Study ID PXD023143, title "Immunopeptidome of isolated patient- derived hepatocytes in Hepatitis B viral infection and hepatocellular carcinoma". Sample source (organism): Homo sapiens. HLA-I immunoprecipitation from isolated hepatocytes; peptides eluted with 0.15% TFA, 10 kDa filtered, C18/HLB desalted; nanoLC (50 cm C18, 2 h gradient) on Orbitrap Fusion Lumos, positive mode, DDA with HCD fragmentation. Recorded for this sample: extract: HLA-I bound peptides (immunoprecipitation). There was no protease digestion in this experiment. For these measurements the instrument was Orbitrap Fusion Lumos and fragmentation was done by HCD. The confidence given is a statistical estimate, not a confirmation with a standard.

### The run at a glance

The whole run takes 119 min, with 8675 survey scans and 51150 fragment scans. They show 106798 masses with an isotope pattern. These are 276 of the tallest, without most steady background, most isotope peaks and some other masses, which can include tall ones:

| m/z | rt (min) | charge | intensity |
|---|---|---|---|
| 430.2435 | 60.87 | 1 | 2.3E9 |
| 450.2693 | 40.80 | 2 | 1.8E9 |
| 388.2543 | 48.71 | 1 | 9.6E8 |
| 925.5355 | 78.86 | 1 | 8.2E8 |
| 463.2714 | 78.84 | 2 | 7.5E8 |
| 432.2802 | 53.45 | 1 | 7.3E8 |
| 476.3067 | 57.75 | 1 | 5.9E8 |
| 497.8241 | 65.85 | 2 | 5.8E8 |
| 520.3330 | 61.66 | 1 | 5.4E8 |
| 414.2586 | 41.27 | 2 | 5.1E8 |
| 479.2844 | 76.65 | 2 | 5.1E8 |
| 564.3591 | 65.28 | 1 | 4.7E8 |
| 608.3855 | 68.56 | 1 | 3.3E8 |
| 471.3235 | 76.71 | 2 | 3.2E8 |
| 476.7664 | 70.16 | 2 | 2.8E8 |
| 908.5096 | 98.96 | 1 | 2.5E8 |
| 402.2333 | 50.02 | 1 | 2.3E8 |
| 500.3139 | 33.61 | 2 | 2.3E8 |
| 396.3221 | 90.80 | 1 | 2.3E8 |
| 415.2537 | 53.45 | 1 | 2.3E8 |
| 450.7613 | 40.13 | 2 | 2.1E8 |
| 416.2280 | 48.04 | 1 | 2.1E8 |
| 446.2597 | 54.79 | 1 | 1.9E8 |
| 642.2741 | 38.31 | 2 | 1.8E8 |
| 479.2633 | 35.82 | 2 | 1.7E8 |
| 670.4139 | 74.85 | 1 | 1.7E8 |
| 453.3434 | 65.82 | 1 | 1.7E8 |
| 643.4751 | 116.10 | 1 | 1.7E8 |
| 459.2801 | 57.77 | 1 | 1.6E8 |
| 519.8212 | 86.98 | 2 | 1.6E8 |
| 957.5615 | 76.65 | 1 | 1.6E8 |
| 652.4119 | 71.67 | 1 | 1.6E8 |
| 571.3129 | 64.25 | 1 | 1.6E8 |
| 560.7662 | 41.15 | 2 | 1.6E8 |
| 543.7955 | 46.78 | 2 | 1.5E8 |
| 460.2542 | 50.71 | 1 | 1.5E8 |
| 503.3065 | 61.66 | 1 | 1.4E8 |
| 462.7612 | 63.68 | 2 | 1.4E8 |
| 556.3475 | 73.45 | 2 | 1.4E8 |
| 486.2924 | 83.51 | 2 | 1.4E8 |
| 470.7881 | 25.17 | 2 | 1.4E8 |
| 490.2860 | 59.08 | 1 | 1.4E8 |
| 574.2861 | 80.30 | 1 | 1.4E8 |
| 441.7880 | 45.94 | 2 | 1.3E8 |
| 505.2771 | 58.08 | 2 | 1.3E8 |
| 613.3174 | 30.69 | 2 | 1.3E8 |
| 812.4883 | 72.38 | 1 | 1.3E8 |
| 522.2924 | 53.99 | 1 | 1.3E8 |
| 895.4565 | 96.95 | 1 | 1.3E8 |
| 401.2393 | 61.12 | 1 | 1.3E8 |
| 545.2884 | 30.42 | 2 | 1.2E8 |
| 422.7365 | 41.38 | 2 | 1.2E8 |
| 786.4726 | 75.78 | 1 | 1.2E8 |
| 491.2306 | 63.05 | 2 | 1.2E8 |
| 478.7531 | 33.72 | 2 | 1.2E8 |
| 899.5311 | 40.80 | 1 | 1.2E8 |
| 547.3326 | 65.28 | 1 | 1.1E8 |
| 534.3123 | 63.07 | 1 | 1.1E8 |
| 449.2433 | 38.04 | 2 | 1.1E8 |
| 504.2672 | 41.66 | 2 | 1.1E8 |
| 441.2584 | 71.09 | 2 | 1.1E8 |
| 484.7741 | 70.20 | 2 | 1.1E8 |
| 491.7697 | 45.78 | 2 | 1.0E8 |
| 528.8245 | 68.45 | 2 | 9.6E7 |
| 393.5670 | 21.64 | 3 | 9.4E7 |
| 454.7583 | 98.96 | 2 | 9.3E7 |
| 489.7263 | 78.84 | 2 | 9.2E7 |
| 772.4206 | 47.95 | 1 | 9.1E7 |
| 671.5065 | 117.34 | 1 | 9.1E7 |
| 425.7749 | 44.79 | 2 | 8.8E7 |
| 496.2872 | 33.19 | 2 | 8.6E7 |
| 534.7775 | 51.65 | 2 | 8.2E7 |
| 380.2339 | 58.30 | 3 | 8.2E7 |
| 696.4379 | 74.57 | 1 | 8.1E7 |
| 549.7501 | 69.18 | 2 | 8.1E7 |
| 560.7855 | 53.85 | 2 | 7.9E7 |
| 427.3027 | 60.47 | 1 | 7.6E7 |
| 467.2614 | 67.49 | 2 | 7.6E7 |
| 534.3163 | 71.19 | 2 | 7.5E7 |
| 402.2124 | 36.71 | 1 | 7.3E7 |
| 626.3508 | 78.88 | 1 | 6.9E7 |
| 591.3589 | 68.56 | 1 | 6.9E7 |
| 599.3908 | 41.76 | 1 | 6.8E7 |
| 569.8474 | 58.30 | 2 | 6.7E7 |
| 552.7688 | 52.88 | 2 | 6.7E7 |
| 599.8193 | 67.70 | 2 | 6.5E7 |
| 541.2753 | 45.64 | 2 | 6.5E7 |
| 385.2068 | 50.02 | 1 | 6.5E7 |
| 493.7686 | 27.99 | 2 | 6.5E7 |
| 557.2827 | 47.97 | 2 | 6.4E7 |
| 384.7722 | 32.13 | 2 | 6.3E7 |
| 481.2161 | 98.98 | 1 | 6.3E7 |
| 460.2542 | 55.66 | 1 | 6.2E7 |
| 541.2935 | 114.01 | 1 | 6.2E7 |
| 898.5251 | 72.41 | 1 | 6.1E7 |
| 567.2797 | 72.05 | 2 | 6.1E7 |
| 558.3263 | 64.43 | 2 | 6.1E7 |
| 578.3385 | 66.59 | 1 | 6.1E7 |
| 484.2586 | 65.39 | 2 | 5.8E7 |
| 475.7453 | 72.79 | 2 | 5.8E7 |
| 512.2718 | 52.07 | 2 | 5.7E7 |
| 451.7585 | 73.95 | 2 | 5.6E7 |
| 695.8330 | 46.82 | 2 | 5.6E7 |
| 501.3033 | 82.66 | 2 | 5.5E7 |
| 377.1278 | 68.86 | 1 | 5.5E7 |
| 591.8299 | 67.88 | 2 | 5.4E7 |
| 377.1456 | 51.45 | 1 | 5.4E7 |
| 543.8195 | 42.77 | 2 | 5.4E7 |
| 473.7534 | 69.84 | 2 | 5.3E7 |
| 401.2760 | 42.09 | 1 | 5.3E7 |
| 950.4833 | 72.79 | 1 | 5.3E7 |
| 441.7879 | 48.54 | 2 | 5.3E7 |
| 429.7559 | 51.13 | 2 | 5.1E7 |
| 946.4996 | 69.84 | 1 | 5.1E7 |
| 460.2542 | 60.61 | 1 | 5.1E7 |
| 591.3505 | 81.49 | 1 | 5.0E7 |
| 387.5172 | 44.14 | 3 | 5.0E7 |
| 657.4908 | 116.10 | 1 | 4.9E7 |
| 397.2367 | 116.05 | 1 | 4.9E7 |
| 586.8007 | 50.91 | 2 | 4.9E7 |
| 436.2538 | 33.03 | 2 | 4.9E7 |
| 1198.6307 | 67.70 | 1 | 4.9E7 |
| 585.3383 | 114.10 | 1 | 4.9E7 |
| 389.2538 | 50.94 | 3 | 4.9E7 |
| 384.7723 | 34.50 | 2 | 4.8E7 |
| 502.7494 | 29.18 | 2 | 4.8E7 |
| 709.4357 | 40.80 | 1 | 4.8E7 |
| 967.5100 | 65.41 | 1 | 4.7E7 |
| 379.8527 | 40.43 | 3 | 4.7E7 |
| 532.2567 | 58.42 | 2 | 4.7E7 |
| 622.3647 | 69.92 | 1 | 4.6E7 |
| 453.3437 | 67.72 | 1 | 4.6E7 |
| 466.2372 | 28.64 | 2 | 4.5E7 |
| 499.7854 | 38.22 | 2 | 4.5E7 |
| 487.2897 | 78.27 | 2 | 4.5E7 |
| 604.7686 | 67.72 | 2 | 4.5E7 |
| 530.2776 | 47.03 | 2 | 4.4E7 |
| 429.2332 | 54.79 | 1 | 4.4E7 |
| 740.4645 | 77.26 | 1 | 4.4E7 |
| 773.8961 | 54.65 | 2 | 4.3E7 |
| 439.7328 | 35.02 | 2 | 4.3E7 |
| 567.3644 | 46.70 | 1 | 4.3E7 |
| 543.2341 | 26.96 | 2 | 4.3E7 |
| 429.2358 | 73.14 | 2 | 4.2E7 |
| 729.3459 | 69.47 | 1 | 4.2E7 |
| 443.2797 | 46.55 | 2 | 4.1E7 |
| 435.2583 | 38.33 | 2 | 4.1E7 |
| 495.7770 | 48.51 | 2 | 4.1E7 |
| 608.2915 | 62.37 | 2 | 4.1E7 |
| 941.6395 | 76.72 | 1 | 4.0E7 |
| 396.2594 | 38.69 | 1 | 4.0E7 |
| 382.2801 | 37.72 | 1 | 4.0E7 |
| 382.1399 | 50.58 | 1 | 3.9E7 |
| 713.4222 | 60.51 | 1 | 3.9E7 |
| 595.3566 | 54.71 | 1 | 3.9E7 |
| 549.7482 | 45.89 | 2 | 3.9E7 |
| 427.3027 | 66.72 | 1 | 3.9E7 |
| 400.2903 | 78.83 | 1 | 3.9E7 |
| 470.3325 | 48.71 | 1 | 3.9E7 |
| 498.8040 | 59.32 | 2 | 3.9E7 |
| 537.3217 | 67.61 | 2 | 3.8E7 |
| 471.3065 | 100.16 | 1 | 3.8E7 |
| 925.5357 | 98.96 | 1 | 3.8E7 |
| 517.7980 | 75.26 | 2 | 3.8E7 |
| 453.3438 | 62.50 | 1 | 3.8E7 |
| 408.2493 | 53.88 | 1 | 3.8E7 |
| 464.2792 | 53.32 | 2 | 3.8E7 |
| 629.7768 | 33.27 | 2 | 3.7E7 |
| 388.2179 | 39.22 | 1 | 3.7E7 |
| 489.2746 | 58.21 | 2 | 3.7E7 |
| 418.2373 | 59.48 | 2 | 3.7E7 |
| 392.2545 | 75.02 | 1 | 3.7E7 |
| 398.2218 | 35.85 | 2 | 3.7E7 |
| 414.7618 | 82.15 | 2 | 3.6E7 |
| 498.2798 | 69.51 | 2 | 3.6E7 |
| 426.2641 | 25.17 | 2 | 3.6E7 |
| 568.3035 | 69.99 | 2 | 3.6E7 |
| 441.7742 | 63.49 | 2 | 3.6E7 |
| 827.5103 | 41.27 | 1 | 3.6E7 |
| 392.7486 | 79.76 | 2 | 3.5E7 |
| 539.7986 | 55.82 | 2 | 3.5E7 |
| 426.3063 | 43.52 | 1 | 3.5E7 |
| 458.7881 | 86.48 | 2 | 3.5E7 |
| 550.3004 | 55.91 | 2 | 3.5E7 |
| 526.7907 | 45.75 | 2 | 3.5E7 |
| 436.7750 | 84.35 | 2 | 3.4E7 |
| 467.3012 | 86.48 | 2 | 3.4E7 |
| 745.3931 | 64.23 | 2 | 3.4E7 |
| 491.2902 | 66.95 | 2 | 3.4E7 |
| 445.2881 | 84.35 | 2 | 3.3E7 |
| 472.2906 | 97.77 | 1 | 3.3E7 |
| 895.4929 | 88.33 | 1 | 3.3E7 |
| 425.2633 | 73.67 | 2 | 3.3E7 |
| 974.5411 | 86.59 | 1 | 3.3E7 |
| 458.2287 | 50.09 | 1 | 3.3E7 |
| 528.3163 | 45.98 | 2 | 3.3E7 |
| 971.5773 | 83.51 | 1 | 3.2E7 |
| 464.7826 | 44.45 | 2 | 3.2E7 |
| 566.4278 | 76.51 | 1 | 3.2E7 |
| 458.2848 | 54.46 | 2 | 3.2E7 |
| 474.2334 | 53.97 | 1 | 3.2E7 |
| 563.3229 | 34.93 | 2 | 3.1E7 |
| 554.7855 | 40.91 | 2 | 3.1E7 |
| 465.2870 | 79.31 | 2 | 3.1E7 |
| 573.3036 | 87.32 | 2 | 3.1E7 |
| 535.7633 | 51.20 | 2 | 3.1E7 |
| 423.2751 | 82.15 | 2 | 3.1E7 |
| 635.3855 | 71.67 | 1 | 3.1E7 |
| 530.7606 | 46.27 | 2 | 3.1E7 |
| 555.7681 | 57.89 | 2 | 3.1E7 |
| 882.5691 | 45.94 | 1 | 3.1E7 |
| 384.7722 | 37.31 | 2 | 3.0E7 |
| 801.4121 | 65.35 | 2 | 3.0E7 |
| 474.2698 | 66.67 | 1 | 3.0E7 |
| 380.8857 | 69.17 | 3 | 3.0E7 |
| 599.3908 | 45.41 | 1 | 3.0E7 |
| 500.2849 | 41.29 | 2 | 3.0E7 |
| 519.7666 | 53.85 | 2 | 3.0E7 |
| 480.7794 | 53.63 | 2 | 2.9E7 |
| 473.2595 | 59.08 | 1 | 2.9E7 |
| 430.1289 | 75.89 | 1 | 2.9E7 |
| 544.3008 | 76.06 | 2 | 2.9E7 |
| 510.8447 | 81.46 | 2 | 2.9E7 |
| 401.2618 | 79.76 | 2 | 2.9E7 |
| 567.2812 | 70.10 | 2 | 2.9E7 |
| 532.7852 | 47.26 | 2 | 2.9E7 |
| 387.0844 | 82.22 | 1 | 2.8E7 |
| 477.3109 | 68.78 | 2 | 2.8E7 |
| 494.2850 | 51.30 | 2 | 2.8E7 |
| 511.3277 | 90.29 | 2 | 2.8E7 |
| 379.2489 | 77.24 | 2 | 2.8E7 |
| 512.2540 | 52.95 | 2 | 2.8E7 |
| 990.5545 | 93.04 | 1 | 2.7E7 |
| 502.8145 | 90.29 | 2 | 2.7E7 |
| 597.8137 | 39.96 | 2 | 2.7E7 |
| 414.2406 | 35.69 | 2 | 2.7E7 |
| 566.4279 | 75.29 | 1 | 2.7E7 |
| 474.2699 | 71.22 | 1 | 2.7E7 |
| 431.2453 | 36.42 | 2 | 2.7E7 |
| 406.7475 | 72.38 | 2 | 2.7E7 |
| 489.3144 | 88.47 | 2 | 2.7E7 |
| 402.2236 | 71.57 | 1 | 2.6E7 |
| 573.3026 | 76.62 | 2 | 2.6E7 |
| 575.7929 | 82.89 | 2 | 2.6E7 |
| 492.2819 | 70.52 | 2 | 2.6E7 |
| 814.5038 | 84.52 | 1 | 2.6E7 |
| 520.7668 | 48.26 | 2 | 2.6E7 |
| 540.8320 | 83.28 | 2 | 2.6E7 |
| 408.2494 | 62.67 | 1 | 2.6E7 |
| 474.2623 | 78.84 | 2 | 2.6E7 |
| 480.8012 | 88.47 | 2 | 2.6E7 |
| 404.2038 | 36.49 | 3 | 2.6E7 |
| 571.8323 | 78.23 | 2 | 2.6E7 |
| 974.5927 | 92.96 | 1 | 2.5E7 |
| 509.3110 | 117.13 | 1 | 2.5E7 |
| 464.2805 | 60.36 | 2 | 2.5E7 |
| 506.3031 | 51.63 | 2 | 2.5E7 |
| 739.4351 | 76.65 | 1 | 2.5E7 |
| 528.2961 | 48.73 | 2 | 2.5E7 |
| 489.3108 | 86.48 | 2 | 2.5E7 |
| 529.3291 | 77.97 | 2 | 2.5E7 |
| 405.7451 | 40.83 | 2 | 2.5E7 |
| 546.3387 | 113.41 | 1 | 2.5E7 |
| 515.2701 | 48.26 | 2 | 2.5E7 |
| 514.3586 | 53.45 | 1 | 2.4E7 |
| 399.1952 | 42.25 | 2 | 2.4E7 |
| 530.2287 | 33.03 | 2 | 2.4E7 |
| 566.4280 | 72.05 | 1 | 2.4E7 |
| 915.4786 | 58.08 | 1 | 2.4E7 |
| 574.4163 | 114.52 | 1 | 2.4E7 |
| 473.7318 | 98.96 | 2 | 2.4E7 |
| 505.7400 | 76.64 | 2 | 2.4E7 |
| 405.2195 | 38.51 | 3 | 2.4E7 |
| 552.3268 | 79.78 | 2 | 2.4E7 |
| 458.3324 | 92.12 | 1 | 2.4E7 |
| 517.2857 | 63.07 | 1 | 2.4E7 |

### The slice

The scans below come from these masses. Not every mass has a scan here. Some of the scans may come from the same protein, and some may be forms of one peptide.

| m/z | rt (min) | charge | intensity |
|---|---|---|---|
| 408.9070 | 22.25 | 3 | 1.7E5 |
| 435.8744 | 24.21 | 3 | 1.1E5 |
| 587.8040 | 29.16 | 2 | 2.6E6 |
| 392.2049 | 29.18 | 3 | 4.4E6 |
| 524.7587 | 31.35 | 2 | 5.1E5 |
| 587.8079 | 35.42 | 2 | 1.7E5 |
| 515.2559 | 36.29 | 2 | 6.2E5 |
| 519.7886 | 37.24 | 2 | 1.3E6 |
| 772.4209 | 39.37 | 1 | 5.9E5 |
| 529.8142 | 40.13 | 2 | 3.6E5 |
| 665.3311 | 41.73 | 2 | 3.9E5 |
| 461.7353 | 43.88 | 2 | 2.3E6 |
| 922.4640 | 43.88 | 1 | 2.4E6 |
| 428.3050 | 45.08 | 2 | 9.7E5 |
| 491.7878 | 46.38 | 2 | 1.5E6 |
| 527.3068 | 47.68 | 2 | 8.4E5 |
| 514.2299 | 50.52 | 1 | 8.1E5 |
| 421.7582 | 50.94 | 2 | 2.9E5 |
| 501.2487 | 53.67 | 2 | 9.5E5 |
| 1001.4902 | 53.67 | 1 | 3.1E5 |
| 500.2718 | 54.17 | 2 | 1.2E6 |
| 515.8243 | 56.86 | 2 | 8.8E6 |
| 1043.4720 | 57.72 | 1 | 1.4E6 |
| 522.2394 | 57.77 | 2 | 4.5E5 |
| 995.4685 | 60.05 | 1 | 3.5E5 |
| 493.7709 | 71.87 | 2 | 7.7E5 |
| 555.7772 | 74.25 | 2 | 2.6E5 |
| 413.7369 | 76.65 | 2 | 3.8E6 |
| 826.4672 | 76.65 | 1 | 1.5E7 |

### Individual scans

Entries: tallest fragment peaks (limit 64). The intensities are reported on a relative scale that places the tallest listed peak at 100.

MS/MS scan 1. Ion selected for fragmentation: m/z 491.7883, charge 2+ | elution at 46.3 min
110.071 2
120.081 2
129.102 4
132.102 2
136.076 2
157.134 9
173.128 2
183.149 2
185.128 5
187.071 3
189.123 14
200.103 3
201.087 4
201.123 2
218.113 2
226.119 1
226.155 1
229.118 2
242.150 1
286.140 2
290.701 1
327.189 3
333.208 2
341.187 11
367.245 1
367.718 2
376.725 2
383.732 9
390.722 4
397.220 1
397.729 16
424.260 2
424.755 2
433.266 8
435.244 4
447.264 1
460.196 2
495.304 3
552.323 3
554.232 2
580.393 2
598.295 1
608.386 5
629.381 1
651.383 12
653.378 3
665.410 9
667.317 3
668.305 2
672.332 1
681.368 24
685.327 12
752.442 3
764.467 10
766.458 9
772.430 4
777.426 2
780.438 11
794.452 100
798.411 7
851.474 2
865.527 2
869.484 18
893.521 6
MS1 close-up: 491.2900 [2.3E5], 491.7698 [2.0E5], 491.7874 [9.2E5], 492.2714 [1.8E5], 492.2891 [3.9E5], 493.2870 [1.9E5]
Assignments: y2 at 189.123; y7 at 772.430; y8 at 869.484; y8²⁺ at 435.244; b3 at 367.245; b4 at 495.304; b5 at 608.386; b6 at 665.410; b6²⁺ at 333.208; b7 at 794.452; b7²⁺ at 397.729; b8 at 893.521; b8²⁺ at 447.264; y8-H2O at 851.474; b7-NH3 at 777.426; a2 at 183.149; a5 at 580.393; a7 at 766.458; a8 at 865.527; int GE at 187.071; int EV-CO at 201.123; int EV at 229.118; int QL at 242.150; int GEV at 286.140; int PRQLG at 552.323; int PRQLGE at 681.368
Suggested sequence: IPRQLGEVA
Chance of being right: 0.99
Probably co-isolated: ALISNSHQL (2+, m/z 491.77): y1 at 132.102; b2 at 185.128; y3 at 397.220; y5 at 598.295; y6 at 685.327; y7 at 798.411

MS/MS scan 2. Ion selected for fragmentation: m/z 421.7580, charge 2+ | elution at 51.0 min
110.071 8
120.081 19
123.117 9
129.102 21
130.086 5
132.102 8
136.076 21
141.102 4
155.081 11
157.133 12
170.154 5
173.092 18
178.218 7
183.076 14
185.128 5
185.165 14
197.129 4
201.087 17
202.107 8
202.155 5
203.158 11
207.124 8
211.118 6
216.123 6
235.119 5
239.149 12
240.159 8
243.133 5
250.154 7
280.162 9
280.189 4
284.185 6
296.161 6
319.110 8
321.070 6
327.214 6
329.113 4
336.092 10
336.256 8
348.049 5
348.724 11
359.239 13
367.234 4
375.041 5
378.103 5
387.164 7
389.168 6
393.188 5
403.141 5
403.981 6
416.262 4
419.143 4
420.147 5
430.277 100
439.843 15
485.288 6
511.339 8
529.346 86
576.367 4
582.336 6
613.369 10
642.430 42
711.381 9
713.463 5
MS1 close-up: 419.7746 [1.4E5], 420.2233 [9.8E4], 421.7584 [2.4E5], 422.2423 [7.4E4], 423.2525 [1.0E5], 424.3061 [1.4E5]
Assignments: y1 at 132.102; y3 at 359.239; y4 at 430.277; y5 at 529.346; y6 at 642.430; y7 at 713.463; b2 at 201.087; y2-H2O at 185.128; y7-NH3²⁺ at 348.724; b2-H2O at 183.076; b3-H2O at 296.161; a2 at 173.092; int VAR at 327.214
Suggested sequence: EALVARAI
Chance of being right: 0.99

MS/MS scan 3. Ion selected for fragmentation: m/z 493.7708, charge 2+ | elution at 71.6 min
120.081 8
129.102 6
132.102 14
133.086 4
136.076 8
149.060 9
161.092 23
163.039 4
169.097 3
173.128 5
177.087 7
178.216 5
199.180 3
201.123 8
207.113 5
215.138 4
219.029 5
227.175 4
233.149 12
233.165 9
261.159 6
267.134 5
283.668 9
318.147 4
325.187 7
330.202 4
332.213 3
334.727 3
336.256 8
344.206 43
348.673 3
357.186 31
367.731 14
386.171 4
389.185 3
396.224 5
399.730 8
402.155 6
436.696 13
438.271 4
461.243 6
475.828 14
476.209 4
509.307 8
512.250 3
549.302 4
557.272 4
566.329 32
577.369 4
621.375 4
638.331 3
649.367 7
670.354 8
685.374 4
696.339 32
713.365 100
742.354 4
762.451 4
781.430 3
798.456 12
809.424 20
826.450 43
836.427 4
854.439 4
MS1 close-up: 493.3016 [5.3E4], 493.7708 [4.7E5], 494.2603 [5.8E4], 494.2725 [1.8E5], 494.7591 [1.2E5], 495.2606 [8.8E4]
Assignments: y2 at 161.092; b2 at 169.097; b4 at 396.224; b5 at 509.307; b6 at 566.329; b7 at 713.365; b8 at 826.450; b6-NH3 at 549.302; b7-CH4SO at 649.367; b7-NH3 at 696.339; b8-CH4SO at 762.451; b8-NH3 at 809.424; a7 at 685.374; a8 at 798.456; int LGM[Oxidation] at 318.147; int PLN at 325.187; int GM[Oxidation]IA at 389.185; int PLNL at 438.271
Suggested sequence: APLNLGM[Oxidation]IAA
Chance of being right: 0.99

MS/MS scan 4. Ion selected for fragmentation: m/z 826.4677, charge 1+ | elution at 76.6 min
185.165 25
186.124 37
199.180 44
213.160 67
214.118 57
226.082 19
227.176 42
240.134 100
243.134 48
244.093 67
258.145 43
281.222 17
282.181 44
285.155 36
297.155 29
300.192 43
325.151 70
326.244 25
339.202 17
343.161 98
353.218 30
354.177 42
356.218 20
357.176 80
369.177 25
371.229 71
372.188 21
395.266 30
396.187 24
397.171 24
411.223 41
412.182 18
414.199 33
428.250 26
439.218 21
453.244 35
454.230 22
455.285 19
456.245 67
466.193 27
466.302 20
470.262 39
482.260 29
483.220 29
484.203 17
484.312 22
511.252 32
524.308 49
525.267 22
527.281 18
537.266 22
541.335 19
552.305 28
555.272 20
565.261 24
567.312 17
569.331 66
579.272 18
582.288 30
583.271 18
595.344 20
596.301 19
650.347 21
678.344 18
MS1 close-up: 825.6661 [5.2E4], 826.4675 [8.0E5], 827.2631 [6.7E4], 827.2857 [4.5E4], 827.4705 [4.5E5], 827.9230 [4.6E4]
Assignments: y3 at 258.145; y4 at 371.229; y5 at 484.312; b4 at 343.161; b5 at 456.245; b6 at 569.331; y3-H2O at 240.134; y4-H2O at 353.218; b4-H2O at 325.151; a5 at 428.250; a6 at 541.335
Suggested sequence: PSSALLPAA
Chance of being right: 0.85

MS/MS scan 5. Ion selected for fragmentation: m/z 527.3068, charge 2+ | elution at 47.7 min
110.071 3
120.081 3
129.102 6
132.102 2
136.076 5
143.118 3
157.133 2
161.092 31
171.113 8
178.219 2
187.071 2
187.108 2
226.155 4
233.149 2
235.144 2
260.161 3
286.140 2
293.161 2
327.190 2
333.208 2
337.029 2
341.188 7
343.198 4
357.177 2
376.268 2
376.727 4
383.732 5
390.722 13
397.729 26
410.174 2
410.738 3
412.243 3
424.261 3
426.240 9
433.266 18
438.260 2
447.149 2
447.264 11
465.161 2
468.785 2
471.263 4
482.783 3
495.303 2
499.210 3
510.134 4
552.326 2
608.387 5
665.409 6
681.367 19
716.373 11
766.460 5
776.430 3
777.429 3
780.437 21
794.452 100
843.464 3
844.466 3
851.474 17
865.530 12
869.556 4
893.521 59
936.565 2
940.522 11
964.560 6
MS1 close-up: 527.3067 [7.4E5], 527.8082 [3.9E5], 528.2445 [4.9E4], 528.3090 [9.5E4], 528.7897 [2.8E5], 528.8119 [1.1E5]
Against scan 1, this peptide measures about 71.04 Da heavier. Recurring here: that scan's b4, b5, b6, b6²⁺, b7, b7²⁺, b8 and b8²⁺. Moved by the same mass: scan 1's y2 to 260.161 (y3 here), y7 to 843.464 (y8 here), y8 to 940.522 (y9 here).
Assignments: y2 at 161.092; y3 at 260.161; y8 at 843.464; y9 at 940.522; b4 at 495.303; b5 at 608.387; b6 at 665.409; b6²⁺ at 333.208; b7 at 794.452; b7²⁺ at 397.729; b8 at 893.521; b8²⁺ at 447.264; b9 at 964.560; b9²⁺ at 482.783; b7-NH3 at 777.429; b8-H2O²⁺ at 438.260; a7 at 766.460; a8 at 865.530; a9 at 936.565; int LG-CO at 143.118; int LG at 171.113; int GE at 187.071; int GEV at 286.140; int GEVA at 357.177; int PRQLG at 552.326; int PRQLGE at 681.367; y8 M+1 at 844.466
Suggested sequence: IPRQLGEVAA
Chance of being right: 0.99

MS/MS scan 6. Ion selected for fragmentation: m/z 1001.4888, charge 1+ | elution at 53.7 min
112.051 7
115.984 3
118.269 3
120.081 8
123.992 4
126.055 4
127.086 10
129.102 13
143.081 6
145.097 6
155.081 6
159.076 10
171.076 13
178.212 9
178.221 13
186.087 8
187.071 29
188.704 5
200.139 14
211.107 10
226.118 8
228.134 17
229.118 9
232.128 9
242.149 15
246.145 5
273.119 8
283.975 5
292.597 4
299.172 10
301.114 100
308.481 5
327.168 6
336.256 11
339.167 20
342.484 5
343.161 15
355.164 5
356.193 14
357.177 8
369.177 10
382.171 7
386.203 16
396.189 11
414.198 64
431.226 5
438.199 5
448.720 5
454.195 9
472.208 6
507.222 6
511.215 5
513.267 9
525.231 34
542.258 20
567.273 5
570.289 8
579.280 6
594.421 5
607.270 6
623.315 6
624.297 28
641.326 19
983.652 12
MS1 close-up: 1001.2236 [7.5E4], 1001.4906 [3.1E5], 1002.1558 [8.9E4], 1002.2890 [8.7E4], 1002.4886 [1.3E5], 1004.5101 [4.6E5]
Assignments: y2 at 232.128; b2 at 187.071; b3 at 301.114; b4 at 414.198; b5 at 542.258; b6 at 641.326; y3-H2O at 343.161; y5-H2O at 570.289; b4-H2O at 396.189; b5-NH3 at 525.231; b6-H2O at 623.315; b6-NH3 at 624.297; a2 at 159.076; a3 at 273.119; a4 at 386.203; int AN at 186.087; int NL-CO at 200.139; int VE-H2O at 211.107; int NL at 228.134; int VE at 229.118; int LQ at 242.149; int ANL at 299.172; int QVE-H2O at 339.167; int NLQ at 356.193; int QVE at 357.177
Suggested sequence: DANLQVENV
Chance of being right: 0.99

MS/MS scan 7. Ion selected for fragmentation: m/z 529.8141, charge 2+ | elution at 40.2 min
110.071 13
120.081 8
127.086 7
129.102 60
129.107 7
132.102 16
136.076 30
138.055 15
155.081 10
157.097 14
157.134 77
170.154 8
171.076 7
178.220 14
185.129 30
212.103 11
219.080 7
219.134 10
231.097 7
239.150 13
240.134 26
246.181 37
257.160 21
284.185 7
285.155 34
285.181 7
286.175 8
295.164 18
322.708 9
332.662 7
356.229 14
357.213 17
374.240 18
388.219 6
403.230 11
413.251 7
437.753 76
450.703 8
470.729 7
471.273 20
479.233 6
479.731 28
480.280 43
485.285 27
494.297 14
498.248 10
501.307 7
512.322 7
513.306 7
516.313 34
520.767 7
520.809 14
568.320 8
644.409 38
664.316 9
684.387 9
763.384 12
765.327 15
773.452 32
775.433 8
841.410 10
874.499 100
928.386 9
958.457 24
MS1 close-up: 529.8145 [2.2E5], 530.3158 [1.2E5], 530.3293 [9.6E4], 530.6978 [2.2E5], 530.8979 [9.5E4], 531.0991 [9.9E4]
Assignments: y3 at 403.230; y4 at 516.313; y5 at 644.409; y5²⁺ at 322.708; y6 at 773.452; y7 at 874.499; y7²⁺ at 437.753; y8²⁺ at 494.297; b2 at 185.129; b3 at 286.175; b8²⁺ at 471.273; y2-NH3 at 257.160; y8-H2O²⁺ at 485.285; a2 at 157.134; precursor-H2O²⁺ at 520.809; int TE at 231.097
Suggested sequence: AITEKLERV
Chance of being right: 0.99

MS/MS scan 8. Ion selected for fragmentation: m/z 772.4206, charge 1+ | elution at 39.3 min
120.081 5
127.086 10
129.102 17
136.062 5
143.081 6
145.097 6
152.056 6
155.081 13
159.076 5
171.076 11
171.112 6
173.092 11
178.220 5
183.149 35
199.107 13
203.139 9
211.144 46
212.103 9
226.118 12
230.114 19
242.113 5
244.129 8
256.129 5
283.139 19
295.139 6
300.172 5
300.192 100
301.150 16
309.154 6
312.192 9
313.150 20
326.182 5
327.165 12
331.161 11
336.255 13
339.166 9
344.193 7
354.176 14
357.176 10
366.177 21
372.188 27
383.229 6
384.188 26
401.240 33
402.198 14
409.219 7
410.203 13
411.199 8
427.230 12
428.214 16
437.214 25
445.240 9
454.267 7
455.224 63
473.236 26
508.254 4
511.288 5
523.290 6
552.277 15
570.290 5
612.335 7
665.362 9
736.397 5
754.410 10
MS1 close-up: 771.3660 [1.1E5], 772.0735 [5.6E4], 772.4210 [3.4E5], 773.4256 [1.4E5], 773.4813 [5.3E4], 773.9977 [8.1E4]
Assignments: y2 at 203.139; y3 at 300.192; y4 at 401.240; b2 at 143.081; b3 at 244.129; b4 at 301.150; b5 at 372.188; b6 at 473.236; b7 at 570.290; y4-H2O at 383.229; y5-H2O at 454.267; y6-H2O at 511.288; y7-H2O at 612.335; b4-H2O at 283.139; b5-H2O at 354.176; b6-H2O at 455.224; b7-H2O at 552.277; b8-H2O at 665.362; a5 at 344.193; a6 at 445.240; precursor-H2O at 754.410; int AT-CO at 145.097; int AT-H2O at 155.081; int TG at 159.076; int TP-CO at 171.112; int AT at 173.092; int PI-CO at 183.149; int TP at 199.107; int PI at 211.144; int ATG-H2O at 212.103; int ATG at 230.114; int TPI at 312.192; int GATP at 327.165; int TGAT at 331.161
Suggested sequence: AATGATPIA
Chance of being right: 0.95

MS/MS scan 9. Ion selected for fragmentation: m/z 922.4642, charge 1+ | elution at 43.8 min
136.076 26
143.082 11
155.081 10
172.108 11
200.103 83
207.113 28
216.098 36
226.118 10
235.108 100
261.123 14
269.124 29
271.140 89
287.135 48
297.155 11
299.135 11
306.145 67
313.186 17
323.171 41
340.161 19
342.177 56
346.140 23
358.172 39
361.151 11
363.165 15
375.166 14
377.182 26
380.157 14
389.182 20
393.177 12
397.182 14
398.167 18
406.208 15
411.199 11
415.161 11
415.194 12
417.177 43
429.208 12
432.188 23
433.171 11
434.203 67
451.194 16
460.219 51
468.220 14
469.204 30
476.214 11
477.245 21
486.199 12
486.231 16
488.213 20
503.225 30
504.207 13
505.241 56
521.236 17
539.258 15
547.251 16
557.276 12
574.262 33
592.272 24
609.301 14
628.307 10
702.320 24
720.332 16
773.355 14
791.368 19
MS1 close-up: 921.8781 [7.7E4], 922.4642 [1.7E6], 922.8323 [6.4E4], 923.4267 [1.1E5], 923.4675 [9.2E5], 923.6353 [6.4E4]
Assignments: b2 at 235.108; b3 at 306.145; b4 at 434.203; b5 at 505.241; b6 at 592.272; b7 at 720.332; b8 at 791.368; y3-H2O at 313.186; b4-NH3 at 417.177; b5-NH3 at 488.213; b6-H2O at 574.262; b7-H2O at 702.320; b8-H2O at 773.355; a2 at 207.113; a4 at 406.208; a5 at 477.245; int QAS-H2O at 269.124; int AAQ at 271.140; int QAS at 287.135; int AAQA at 342.177; int AQAS at 358.172; int QASQ at 415.194; imm. Y at 136.076
Suggested sequence: YAAQASQAL
Chance of being right: 0.99

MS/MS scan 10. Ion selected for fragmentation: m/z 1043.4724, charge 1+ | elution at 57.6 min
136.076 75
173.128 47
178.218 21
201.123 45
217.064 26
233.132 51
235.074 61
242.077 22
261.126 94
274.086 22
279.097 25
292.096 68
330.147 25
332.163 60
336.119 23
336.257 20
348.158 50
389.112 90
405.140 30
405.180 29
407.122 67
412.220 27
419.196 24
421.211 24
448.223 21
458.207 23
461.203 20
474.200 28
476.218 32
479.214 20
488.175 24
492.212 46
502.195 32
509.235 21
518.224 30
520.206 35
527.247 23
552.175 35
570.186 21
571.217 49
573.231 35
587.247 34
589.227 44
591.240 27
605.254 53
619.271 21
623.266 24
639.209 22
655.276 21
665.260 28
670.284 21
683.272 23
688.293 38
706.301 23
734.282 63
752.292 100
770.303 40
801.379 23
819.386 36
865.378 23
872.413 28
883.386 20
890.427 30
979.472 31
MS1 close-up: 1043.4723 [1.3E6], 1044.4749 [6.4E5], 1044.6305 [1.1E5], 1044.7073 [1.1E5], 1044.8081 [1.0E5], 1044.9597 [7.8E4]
Assignments: y4 at 421.211; b2 at 201.123; b4 at 479.214; b6 at 623.266; b7 at 770.303; b8 at 883.386; b5-H2O at 518.224; b6-H2O at 605.254; b7-CH4SO at 706.301; b7-H2O at 752.292; b8-CH4SO at 819.386; b8-H2O at 865.378; b9-CH4SO at 890.427; a2 at 173.128; precursor-CH4SO at 979.472; int GSM[Oxidation]-H2O at 274.086; int GSM[Oxidation] at 292.096; int SM[Oxidation]L-H2O at 330.147; int M[Oxidation]LA at 332.163; int YDG at 336.119; int SM[Oxidation]L at 348.158; int GSM[Oxidation]L at 405.180; int DGSM[Oxidation] at 407.122; int SM[Oxidation]LA at 419.196; imm. Y at 136.076
Suggested sequence: SLYDGSM[Oxidation]LAA
Chance of being right: 0.99

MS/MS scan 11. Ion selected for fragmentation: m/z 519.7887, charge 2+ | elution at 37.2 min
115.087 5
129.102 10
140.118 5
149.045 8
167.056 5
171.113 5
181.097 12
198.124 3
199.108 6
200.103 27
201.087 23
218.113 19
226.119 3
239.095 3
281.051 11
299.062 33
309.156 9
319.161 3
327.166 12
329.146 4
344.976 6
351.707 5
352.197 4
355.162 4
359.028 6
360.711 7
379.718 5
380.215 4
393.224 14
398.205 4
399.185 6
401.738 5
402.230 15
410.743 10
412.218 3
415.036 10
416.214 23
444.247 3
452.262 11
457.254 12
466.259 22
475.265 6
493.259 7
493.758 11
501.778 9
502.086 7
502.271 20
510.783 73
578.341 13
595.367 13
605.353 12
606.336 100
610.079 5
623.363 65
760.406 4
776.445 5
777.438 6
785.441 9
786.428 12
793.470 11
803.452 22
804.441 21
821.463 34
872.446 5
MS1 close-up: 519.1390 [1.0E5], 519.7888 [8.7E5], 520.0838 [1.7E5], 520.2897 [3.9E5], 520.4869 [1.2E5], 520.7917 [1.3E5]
Assignments: y2 at 218.113; y3 at 319.161; y4 at 416.214; b2 at 226.119; b6 at 623.363; b7²⁺ at 360.711; b8 at 821.463; b9²⁺ at 475.265; y2-H2O at 200.103; y2-NH3 at 201.087; y4-H2O at 398.205; y4-NH3 at 399.185; b6-H2O at 605.353; b6-NH3 at 606.336; b7-H2O²⁺ at 351.707; b7-NH3²⁺ at 352.197; b8-H2O at 803.452; b8-NH3 at 804.441; b8-H2O²⁺ at 402.230; b9-H2O²⁺ at 466.259; a2 at 198.124; a6 at 595.367; a8 at 793.470; precursor-H2O²⁺ at 510.783; int GL at 171.113; int PT-H2O at 181.097; int PT at 199.108; int PTQ-H2O at 309.156; int PTQ at 327.166
Suggested sequence: QPRAGLPTQA
Chance of being right: 0.99

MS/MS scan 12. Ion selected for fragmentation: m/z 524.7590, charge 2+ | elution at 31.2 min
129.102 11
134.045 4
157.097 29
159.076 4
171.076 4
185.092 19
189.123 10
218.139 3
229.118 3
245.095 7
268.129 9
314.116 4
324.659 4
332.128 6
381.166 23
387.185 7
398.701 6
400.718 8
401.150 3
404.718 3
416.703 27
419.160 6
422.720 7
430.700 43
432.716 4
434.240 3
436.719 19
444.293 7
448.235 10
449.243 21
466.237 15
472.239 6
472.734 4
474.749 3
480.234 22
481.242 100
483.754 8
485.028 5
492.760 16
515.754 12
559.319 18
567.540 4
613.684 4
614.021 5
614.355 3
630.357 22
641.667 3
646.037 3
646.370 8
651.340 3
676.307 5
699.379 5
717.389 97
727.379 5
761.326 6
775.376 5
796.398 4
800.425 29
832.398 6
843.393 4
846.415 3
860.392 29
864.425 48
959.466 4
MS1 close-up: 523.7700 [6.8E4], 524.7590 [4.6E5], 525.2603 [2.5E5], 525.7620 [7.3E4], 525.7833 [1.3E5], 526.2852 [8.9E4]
Assignments: y2 at 189.123; y4 at 444.293; y5 at 559.319; y6 at 630.357; y7 at 717.389; y8 at 864.425; y8²⁺ at 432.716; y9²⁺ at 481.242; b2 at 185.092; b3 at 332.128; b4 at 419.160; b7 at 761.326; b7²⁺ at 381.166; b8 at 860.392; b8²⁺ at 430.700; b9 at 959.466; b9²⁺ at 480.234; y7-H2O at 699.379; y8-CH4SO at 800.425; y8-H2O at 846.415; y8-CH4SO²⁺ at 400.718; y9-CH4SO²⁺ at 449.243; y9-H2O²⁺ at 472.239; b3-CH4SO at 268.129; b3-H2O at 314.116; b4-H2O at 401.150; b8-CH4SO at 796.398; a2 at 157.097; a8 at 832.398; precursor-CH4SO²⁺ at 492.760; precursor-H2O²⁺ at 515.754; int SA at 159.076; int PM[Oxidation] at 245.095
Suggested sequence: SPM[Oxidation]SADRVVA
Chance of being right: 0.99

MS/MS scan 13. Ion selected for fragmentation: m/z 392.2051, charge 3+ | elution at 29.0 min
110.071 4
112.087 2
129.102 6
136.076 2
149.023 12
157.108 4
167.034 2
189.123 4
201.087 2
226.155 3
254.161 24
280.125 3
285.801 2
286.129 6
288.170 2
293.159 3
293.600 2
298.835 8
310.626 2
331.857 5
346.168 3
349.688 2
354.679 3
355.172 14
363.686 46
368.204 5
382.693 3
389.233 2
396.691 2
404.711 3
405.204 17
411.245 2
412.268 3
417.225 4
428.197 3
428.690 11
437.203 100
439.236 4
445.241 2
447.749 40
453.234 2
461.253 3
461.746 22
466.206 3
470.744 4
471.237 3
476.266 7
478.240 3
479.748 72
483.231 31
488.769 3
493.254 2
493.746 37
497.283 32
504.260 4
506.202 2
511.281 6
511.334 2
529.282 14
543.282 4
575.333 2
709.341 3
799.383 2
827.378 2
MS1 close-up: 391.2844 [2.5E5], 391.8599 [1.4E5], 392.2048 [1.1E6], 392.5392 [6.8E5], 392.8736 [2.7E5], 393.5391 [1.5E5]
Assignments: y2 at 189.123; b2 at 254.161; b3 at 368.204; b4 at 483.231; b6²⁺ at 363.686; b7²⁺ at 437.203; b8²⁺ at 493.746; b9²⁺ at 543.282; b4-NH3 at 466.206; b6-NH3 at 709.341; b6-H2O²⁺ at 354.679; b6-NH3²⁺ at 355.172; b7-H2O²⁺ at 428.197; b7-NH3²⁺ at 428.690; int RM[Oxidation]L at 417.225; int SRM[Oxidation]L at 504.260; int DSRM[Oxidation] at 506.202; imm. R-NH3 at 112.087
Suggested sequence: RPNDSRM[Oxidation]LVA
Chance of being right: 0.99

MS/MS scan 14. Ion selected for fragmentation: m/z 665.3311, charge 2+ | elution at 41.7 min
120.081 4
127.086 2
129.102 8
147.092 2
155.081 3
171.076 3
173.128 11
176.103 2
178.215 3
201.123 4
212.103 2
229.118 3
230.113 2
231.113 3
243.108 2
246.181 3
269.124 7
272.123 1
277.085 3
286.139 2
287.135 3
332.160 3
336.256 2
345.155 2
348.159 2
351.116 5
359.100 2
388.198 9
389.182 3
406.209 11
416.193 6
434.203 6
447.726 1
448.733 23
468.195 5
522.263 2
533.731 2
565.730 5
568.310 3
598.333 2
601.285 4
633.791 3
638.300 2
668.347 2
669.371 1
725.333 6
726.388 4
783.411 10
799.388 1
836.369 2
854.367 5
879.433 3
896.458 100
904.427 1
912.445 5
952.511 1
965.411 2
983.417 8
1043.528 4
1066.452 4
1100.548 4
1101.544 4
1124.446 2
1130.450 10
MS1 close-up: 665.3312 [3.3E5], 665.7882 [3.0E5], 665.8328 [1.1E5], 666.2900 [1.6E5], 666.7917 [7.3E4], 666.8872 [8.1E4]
Assignments: -
Suggested sequence: no reliable match

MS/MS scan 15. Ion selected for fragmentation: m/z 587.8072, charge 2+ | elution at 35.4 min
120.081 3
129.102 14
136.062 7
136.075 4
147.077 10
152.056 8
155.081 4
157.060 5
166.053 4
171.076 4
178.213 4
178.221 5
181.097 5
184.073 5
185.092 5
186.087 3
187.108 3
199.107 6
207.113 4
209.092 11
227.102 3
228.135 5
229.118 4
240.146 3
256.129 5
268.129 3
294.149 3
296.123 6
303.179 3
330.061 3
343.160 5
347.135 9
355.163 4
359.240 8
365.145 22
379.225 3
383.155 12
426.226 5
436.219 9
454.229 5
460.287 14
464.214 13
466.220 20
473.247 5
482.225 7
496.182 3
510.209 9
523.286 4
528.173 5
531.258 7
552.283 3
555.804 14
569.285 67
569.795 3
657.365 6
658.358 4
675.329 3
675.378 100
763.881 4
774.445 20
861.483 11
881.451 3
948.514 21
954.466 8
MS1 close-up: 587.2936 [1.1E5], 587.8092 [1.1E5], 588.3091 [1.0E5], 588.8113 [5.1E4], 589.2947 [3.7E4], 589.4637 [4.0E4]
Assignments: y3 at 359.240; y4 at 460.287; y6 at 675.378; y7 at 774.445; y8 at 861.483; y9 at 948.514; y10²⁺ at 523.286; b2 at 227.102; y6-H2O at 657.365; y6-NH3 at 658.358; b2-H2O at 209.092; b3-H2O at 296.123; b4-H2O at 383.155; b5-H2O at 482.225; b9-H2O at 954.466; a2 at 199.107; int PS at 185.092; int SV at 187.108; int SQTR at 473.247
Suggested sequence: EPSSVSQTRIA
Chance of being right: 0.99

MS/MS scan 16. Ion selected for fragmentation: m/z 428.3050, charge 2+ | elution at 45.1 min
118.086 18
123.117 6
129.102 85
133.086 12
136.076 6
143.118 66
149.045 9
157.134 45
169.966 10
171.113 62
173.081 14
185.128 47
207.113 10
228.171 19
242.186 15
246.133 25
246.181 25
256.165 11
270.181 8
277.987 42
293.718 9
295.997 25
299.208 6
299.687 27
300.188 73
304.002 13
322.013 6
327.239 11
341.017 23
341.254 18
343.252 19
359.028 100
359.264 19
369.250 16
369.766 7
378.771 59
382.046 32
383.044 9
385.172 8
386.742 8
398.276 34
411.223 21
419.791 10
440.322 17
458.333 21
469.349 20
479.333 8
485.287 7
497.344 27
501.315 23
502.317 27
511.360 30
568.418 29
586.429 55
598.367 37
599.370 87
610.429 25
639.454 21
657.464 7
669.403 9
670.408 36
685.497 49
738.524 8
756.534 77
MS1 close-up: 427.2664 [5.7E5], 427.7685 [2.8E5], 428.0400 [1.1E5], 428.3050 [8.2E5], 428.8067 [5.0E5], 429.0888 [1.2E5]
Assignments: y1 at 118.086; y2 at 246.181; y3 at 359.264; y4 at 458.333; y5 at 586.429; y5²⁺ at 293.718; y6 at 685.497; y6²⁺ at 343.252; y7 at 756.534; y7²⁺ at 378.771; b2 at 171.113; b3 at 270.181; b4 at 398.276; b5 at 497.344; b6 at 610.429; b7 at 738.524; b7²⁺ at 369.766; y2-H2O at 228.171; y3-H2O at 341.254; y4-H2O at 440.322; b5-H2O at 479.333; a2 at 143.118; a3 at 242.186; a5 at 469.349; precursor-NH3²⁺ at 419.791; int AVK at 299.208; int VKV at 327.239
Suggested sequence: VAVKVLKV
Chance of being right: 0.99

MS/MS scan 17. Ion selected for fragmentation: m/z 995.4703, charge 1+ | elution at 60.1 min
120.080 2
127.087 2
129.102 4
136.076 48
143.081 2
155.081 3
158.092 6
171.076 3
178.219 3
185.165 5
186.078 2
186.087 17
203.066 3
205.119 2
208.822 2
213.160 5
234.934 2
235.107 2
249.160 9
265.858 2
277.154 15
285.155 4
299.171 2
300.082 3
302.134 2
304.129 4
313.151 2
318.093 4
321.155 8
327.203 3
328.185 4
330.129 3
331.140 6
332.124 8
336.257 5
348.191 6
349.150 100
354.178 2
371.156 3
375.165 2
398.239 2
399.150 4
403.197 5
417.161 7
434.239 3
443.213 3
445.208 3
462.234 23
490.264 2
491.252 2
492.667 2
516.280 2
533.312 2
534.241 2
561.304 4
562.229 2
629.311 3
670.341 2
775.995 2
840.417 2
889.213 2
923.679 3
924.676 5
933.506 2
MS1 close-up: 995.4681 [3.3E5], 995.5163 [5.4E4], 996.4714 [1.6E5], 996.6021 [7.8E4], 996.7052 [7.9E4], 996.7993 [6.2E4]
Assignments: y2 at 205.119; y5 at 534.241; b2 at 186.087; b3 at 349.150; b4 at 462.234; b5 at 561.304; y3-H2O at 302.134; y4-H2O at 417.161; y6-H2O at 629.311; b4-NH3 at 445.208; a2 at 158.092; a3 at 321.155; a4 at 434.239; int LV-CO at 185.165; int DS at 203.066; int LV at 213.160; int AY at 235.107; int YL-CO at 249.160; int YL at 277.154; int DDS-H2O at 300.082; int DDS at 318.093; int LVD at 328.185; int VDD at 330.129; int AYL at 348.191; int LVDD at 443.213; int YLVD at 491.252; imm. Y at 136.076
Suggested sequence: NAYLVDDSV
Chance of being right: 0.98

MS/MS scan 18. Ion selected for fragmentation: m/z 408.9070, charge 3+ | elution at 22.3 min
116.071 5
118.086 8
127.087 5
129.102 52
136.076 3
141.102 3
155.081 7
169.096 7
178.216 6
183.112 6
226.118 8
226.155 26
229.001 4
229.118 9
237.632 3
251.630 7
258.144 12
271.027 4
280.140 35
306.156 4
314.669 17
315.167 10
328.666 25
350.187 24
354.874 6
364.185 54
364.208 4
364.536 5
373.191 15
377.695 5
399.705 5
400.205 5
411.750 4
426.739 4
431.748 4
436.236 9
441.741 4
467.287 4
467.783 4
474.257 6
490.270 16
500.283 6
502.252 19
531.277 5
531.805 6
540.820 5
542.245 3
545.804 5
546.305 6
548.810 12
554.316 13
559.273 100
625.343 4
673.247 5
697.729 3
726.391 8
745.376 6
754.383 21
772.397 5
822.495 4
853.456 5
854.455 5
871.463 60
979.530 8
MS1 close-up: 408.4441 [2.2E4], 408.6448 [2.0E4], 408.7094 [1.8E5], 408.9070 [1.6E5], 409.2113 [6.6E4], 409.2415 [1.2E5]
Assignments: y1 at 118.086; y8 at 871.463; y8²⁺ at 436.236; y9²⁺ at 500.283; y10²⁺ at 548.810; b2 at 226.155; b10²⁺ at 554.316; y2-H2O at 229.118; y8-H2O at 853.456; b8-NH3²⁺ at 431.748; b10-NH3²⁺ at 545.804; int PNGRTV at 625.343; b10-NH3²⁺ M+1 at 546.305
Suggested sequence: KPKPNGRTVEV
Chance of being right: 0.90

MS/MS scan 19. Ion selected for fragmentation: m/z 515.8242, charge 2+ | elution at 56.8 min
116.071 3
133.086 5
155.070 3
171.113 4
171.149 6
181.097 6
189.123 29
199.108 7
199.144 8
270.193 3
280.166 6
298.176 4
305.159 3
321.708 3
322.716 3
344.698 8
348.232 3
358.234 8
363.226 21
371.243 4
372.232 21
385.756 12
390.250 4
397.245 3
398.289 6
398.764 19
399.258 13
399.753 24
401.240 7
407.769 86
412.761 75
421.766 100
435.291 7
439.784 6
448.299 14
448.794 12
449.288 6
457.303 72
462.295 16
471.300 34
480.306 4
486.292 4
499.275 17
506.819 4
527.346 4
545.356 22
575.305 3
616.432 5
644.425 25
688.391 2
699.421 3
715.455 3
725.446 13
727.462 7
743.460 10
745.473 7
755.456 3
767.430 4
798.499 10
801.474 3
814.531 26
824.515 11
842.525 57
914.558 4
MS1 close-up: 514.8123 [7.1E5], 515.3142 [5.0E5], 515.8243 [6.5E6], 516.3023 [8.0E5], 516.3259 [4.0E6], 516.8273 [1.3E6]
Assignments: y2 at 189.123; y5 at 486.292; b2 at 270.193; b3 at 398.289; b4 at 545.356; b5²⁺ at 321.708; b6 at 743.460; b6²⁺ at 372.232; b7 at 842.525; b7²⁺ at 421.766; b8²⁺ at 471.300; y2-H2O at 171.113; b4-H2O at 527.346; b6-H2O at 725.446; b6-H2O²⁺ at 363.226; b7-H2O at 824.515; b7-H2O²⁺ at 412.761; b8-H2O²⁺ at 462.295; a7 at 814.531; precursor-H2O²⁺ at 506.819; int VV-CO at 171.149; int PT-H2O at 181.097; int PT at 199.108; int VV at 199.144; int PTV-H2O at 280.166; int PTV at 298.176; int PTVV at 397.245
Suggested sequence: RIKFPTVVA
Chance of being right: 0.99

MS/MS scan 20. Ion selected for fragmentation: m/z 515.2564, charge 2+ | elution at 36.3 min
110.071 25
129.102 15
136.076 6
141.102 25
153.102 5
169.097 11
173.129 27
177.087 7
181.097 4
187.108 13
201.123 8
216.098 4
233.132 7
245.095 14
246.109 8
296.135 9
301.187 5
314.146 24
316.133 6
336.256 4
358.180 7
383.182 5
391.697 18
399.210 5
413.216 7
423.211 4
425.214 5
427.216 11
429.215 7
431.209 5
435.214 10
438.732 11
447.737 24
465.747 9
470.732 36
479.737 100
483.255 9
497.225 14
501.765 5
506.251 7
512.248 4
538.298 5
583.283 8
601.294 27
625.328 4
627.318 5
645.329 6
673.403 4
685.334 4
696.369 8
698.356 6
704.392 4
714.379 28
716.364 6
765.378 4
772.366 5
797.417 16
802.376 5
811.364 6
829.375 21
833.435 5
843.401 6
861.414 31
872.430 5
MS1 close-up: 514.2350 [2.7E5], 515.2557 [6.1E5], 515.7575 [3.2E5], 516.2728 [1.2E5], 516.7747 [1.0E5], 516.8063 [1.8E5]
Assignments: y2 at 177.087; y3 at 314.146; y4 at 413.216; y6 at 601.294; y7 at 714.379; y8 at 861.414; y8²⁺ at 431.209; y9²⁺ at 479.737; b2 at 169.097; b3 at 316.133; b4 at 429.215; b7 at 716.364; b8²⁺ at 427.216; b9²⁺ at 470.732; y3-H2O at 296.135; y6-H2O at 583.283; y7-H2O at 696.369; y8-CH4SO at 797.417; y8-H2O at 843.401; y8-CH4SO²⁺ at 399.210; y9-CH4SO²⁺ at 447.737; b7-H2O at 698.356; a2 at 141.102; precursor-CH4SO²⁺ at 483.255; precursor-H2O²⁺ at 506.251; int LS-CO at 173.129; int LS at 201.123; int PM[Oxidation] at 245.095; int PM[Oxidation]L at 358.180; int STVH at 425.214; int PM[Oxidation]LSTV at 645.329; imm. H at 110.071
Suggested sequence: APM[Oxidation]LSTVHSA
Chance of being right: 0.99

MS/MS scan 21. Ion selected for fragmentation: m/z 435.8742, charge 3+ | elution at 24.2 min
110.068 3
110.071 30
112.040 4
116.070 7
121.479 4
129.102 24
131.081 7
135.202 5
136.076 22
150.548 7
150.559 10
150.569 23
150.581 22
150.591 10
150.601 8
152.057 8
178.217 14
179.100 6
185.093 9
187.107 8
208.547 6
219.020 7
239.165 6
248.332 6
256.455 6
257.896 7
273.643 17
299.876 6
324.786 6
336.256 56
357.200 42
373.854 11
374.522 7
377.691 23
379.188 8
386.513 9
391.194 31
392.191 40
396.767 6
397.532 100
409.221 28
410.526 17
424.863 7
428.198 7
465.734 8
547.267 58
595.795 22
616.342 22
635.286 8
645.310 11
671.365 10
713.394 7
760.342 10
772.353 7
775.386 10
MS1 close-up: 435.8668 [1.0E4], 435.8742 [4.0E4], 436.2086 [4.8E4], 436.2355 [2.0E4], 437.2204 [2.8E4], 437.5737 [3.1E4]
Assignments: -
Suggested sequence: no reliable match

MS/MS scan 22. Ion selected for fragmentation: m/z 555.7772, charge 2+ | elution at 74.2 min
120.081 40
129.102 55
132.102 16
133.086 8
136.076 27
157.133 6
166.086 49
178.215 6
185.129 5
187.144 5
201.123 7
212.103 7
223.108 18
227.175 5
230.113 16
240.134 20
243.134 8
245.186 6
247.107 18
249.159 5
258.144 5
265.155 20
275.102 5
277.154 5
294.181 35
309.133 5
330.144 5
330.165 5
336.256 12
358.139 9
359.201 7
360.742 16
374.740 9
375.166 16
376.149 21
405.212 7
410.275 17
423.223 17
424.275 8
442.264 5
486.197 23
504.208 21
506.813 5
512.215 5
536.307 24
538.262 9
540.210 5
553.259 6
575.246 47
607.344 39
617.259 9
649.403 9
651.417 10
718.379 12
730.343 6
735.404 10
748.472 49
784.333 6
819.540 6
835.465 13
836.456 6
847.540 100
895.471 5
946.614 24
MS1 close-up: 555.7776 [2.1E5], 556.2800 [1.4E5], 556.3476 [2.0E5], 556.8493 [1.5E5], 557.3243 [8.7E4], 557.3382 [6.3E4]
Assignments: y1 at 166.086; y2 at 294.181; y3 at 423.223; y4 at 536.307; y5 at 607.344; y6 at 735.404; y7 at 836.456; b2 at 275.102; b3 at 376.149; b4 at 504.208; b5 at 575.246; y2-NH3 at 277.154; y3-H2O at 405.212; y6-NH3 at 718.379; y6-H2O²⁺ at 359.201; b3-H2O at 358.139; b4-H2O at 486.197; a2 at 247.107; int AL-CO at 157.133; int AL at 185.129; int TQ-H2O at 212.103; int TQ at 230.113; int EK-H2O at 240.134; int LE at 243.134; int EK at 258.144; int ALEK at 442.264; imm. F at 120.081; imm. Y at 136.076
Suggested sequence: [Gln->pyro-Glu]-QYTQALEKF
Chance of being right: 0.99

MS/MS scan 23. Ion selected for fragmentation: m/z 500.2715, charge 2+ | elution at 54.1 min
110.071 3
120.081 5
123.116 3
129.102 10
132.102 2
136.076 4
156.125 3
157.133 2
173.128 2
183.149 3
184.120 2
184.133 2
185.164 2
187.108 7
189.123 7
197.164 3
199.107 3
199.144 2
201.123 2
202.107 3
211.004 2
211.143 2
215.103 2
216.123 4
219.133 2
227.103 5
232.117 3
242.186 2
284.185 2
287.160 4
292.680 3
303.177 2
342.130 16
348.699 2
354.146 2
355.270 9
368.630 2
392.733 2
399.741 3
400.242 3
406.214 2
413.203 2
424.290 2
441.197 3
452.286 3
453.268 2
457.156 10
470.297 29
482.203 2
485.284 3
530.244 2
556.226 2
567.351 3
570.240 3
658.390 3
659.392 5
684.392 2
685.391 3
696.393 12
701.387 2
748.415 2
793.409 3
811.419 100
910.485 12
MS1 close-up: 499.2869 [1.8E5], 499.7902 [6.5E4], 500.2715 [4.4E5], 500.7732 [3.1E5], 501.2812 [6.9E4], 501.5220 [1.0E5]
Assignments: y2 at 189.123; y5 at 530.244; b2 at 242.186; b3 at 355.270; b4 at 470.297; b5 at 567.351; b6 at 696.393; b6²⁺ at 348.699; b7 at 811.419; b7²⁺ at 406.214; b8 at 910.485; b4-H2O at 452.286; b4-NH3 at 453.268; b7-H2O at 793.409; int DV-CO at 187.108; int PE-CO at 199.107; int DV at 215.103; int PE at 227.103; int DPE at 342.130; int PEDV at 441.197; int DPED at 457.156
Suggested sequence: KLLDPEDVA
Chance of being right: 0.99

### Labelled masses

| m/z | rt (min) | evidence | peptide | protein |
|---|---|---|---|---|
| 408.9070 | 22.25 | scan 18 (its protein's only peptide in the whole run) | KPKPNGRTVEV | MTDH (rests on one peptide) |
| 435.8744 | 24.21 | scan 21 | unlabelled | - |
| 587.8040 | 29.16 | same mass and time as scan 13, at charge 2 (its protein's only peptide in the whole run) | RPNDSRM[Oxidation]LVA | CDC23 (rests on one peptide) |
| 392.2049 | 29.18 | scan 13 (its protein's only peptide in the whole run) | RPNDSRM[Oxidation]LVA | CDC23 (rests on one peptide) |
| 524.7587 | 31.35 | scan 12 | SPM[Oxidation]SADRVVA | NR2F2 (or a close relative) |
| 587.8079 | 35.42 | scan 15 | EPSSVSQTRIA | UTRN |
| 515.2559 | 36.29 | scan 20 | APM[Oxidation]LSTVHSA | BCLAF1 |
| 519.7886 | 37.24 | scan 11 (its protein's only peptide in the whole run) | QPRAGLPTQA | POU2F2 (rests on one peptide) |
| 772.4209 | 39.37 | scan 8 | AATGATPIA | RPSA2 (or a close relative) |
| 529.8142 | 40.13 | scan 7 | AITEKLERV | UTRN |
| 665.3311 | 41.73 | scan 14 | unlabelled | - |
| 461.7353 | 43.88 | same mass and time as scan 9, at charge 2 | YAAQASQAL | RPN2 |
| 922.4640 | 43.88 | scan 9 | YAAQASQAL | RPN2 |
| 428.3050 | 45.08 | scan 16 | VAVKVLKV | ARAF |
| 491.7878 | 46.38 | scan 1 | IPRQLGEVA | UTRN (or a close relative) |
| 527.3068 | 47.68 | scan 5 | IPRQLGEVAA | UTRN |
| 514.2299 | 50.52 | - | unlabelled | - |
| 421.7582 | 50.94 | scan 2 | EALVARAI | SNRNP200 |
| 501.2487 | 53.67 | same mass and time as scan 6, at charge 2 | DANLQVENV | UTRN |
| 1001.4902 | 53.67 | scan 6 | DANLQVENV | UTRN |
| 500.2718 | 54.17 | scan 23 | KLLDPEDVA | UTRN |
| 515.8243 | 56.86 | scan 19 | RIKFPTVVA | ADA2 |
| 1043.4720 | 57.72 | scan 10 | SLYDGSM[Oxidation]LAA | CES2 |
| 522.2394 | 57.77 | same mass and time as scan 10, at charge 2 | SLYDGSM[Oxidation]LAA | CES2 |
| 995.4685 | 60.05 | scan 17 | NAYLVDDSV | MTCH1 |
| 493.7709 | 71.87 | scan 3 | APLNLGM[Oxidation]IAA | SNRNP200 |
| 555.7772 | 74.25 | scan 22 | [Gln->pyro-Glu]-QYTQALEKF | ASAP2 |
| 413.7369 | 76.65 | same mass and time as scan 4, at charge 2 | PSSALLPAA | - |
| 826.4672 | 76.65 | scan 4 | PSSALLPAA | - |

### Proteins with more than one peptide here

- Scans 1, 5, 6, 7, 15 and 23: 6 peptides of Utrophin (UTRN, P46939). These scans cover residues 226-234, 1699-1707, 2188-2198, 2305-2313 and 3001-3010 of its 3433 residues. 1 of the peptides could also come from a close relative.
- Scans 2 and 3: 2 peptides of U5 small nuclear ribonucleoprotein 200 kDa helicase (SNRNP200, O75643). These scans cover residues 629-636 and 1811-1820 of its 2136 residues.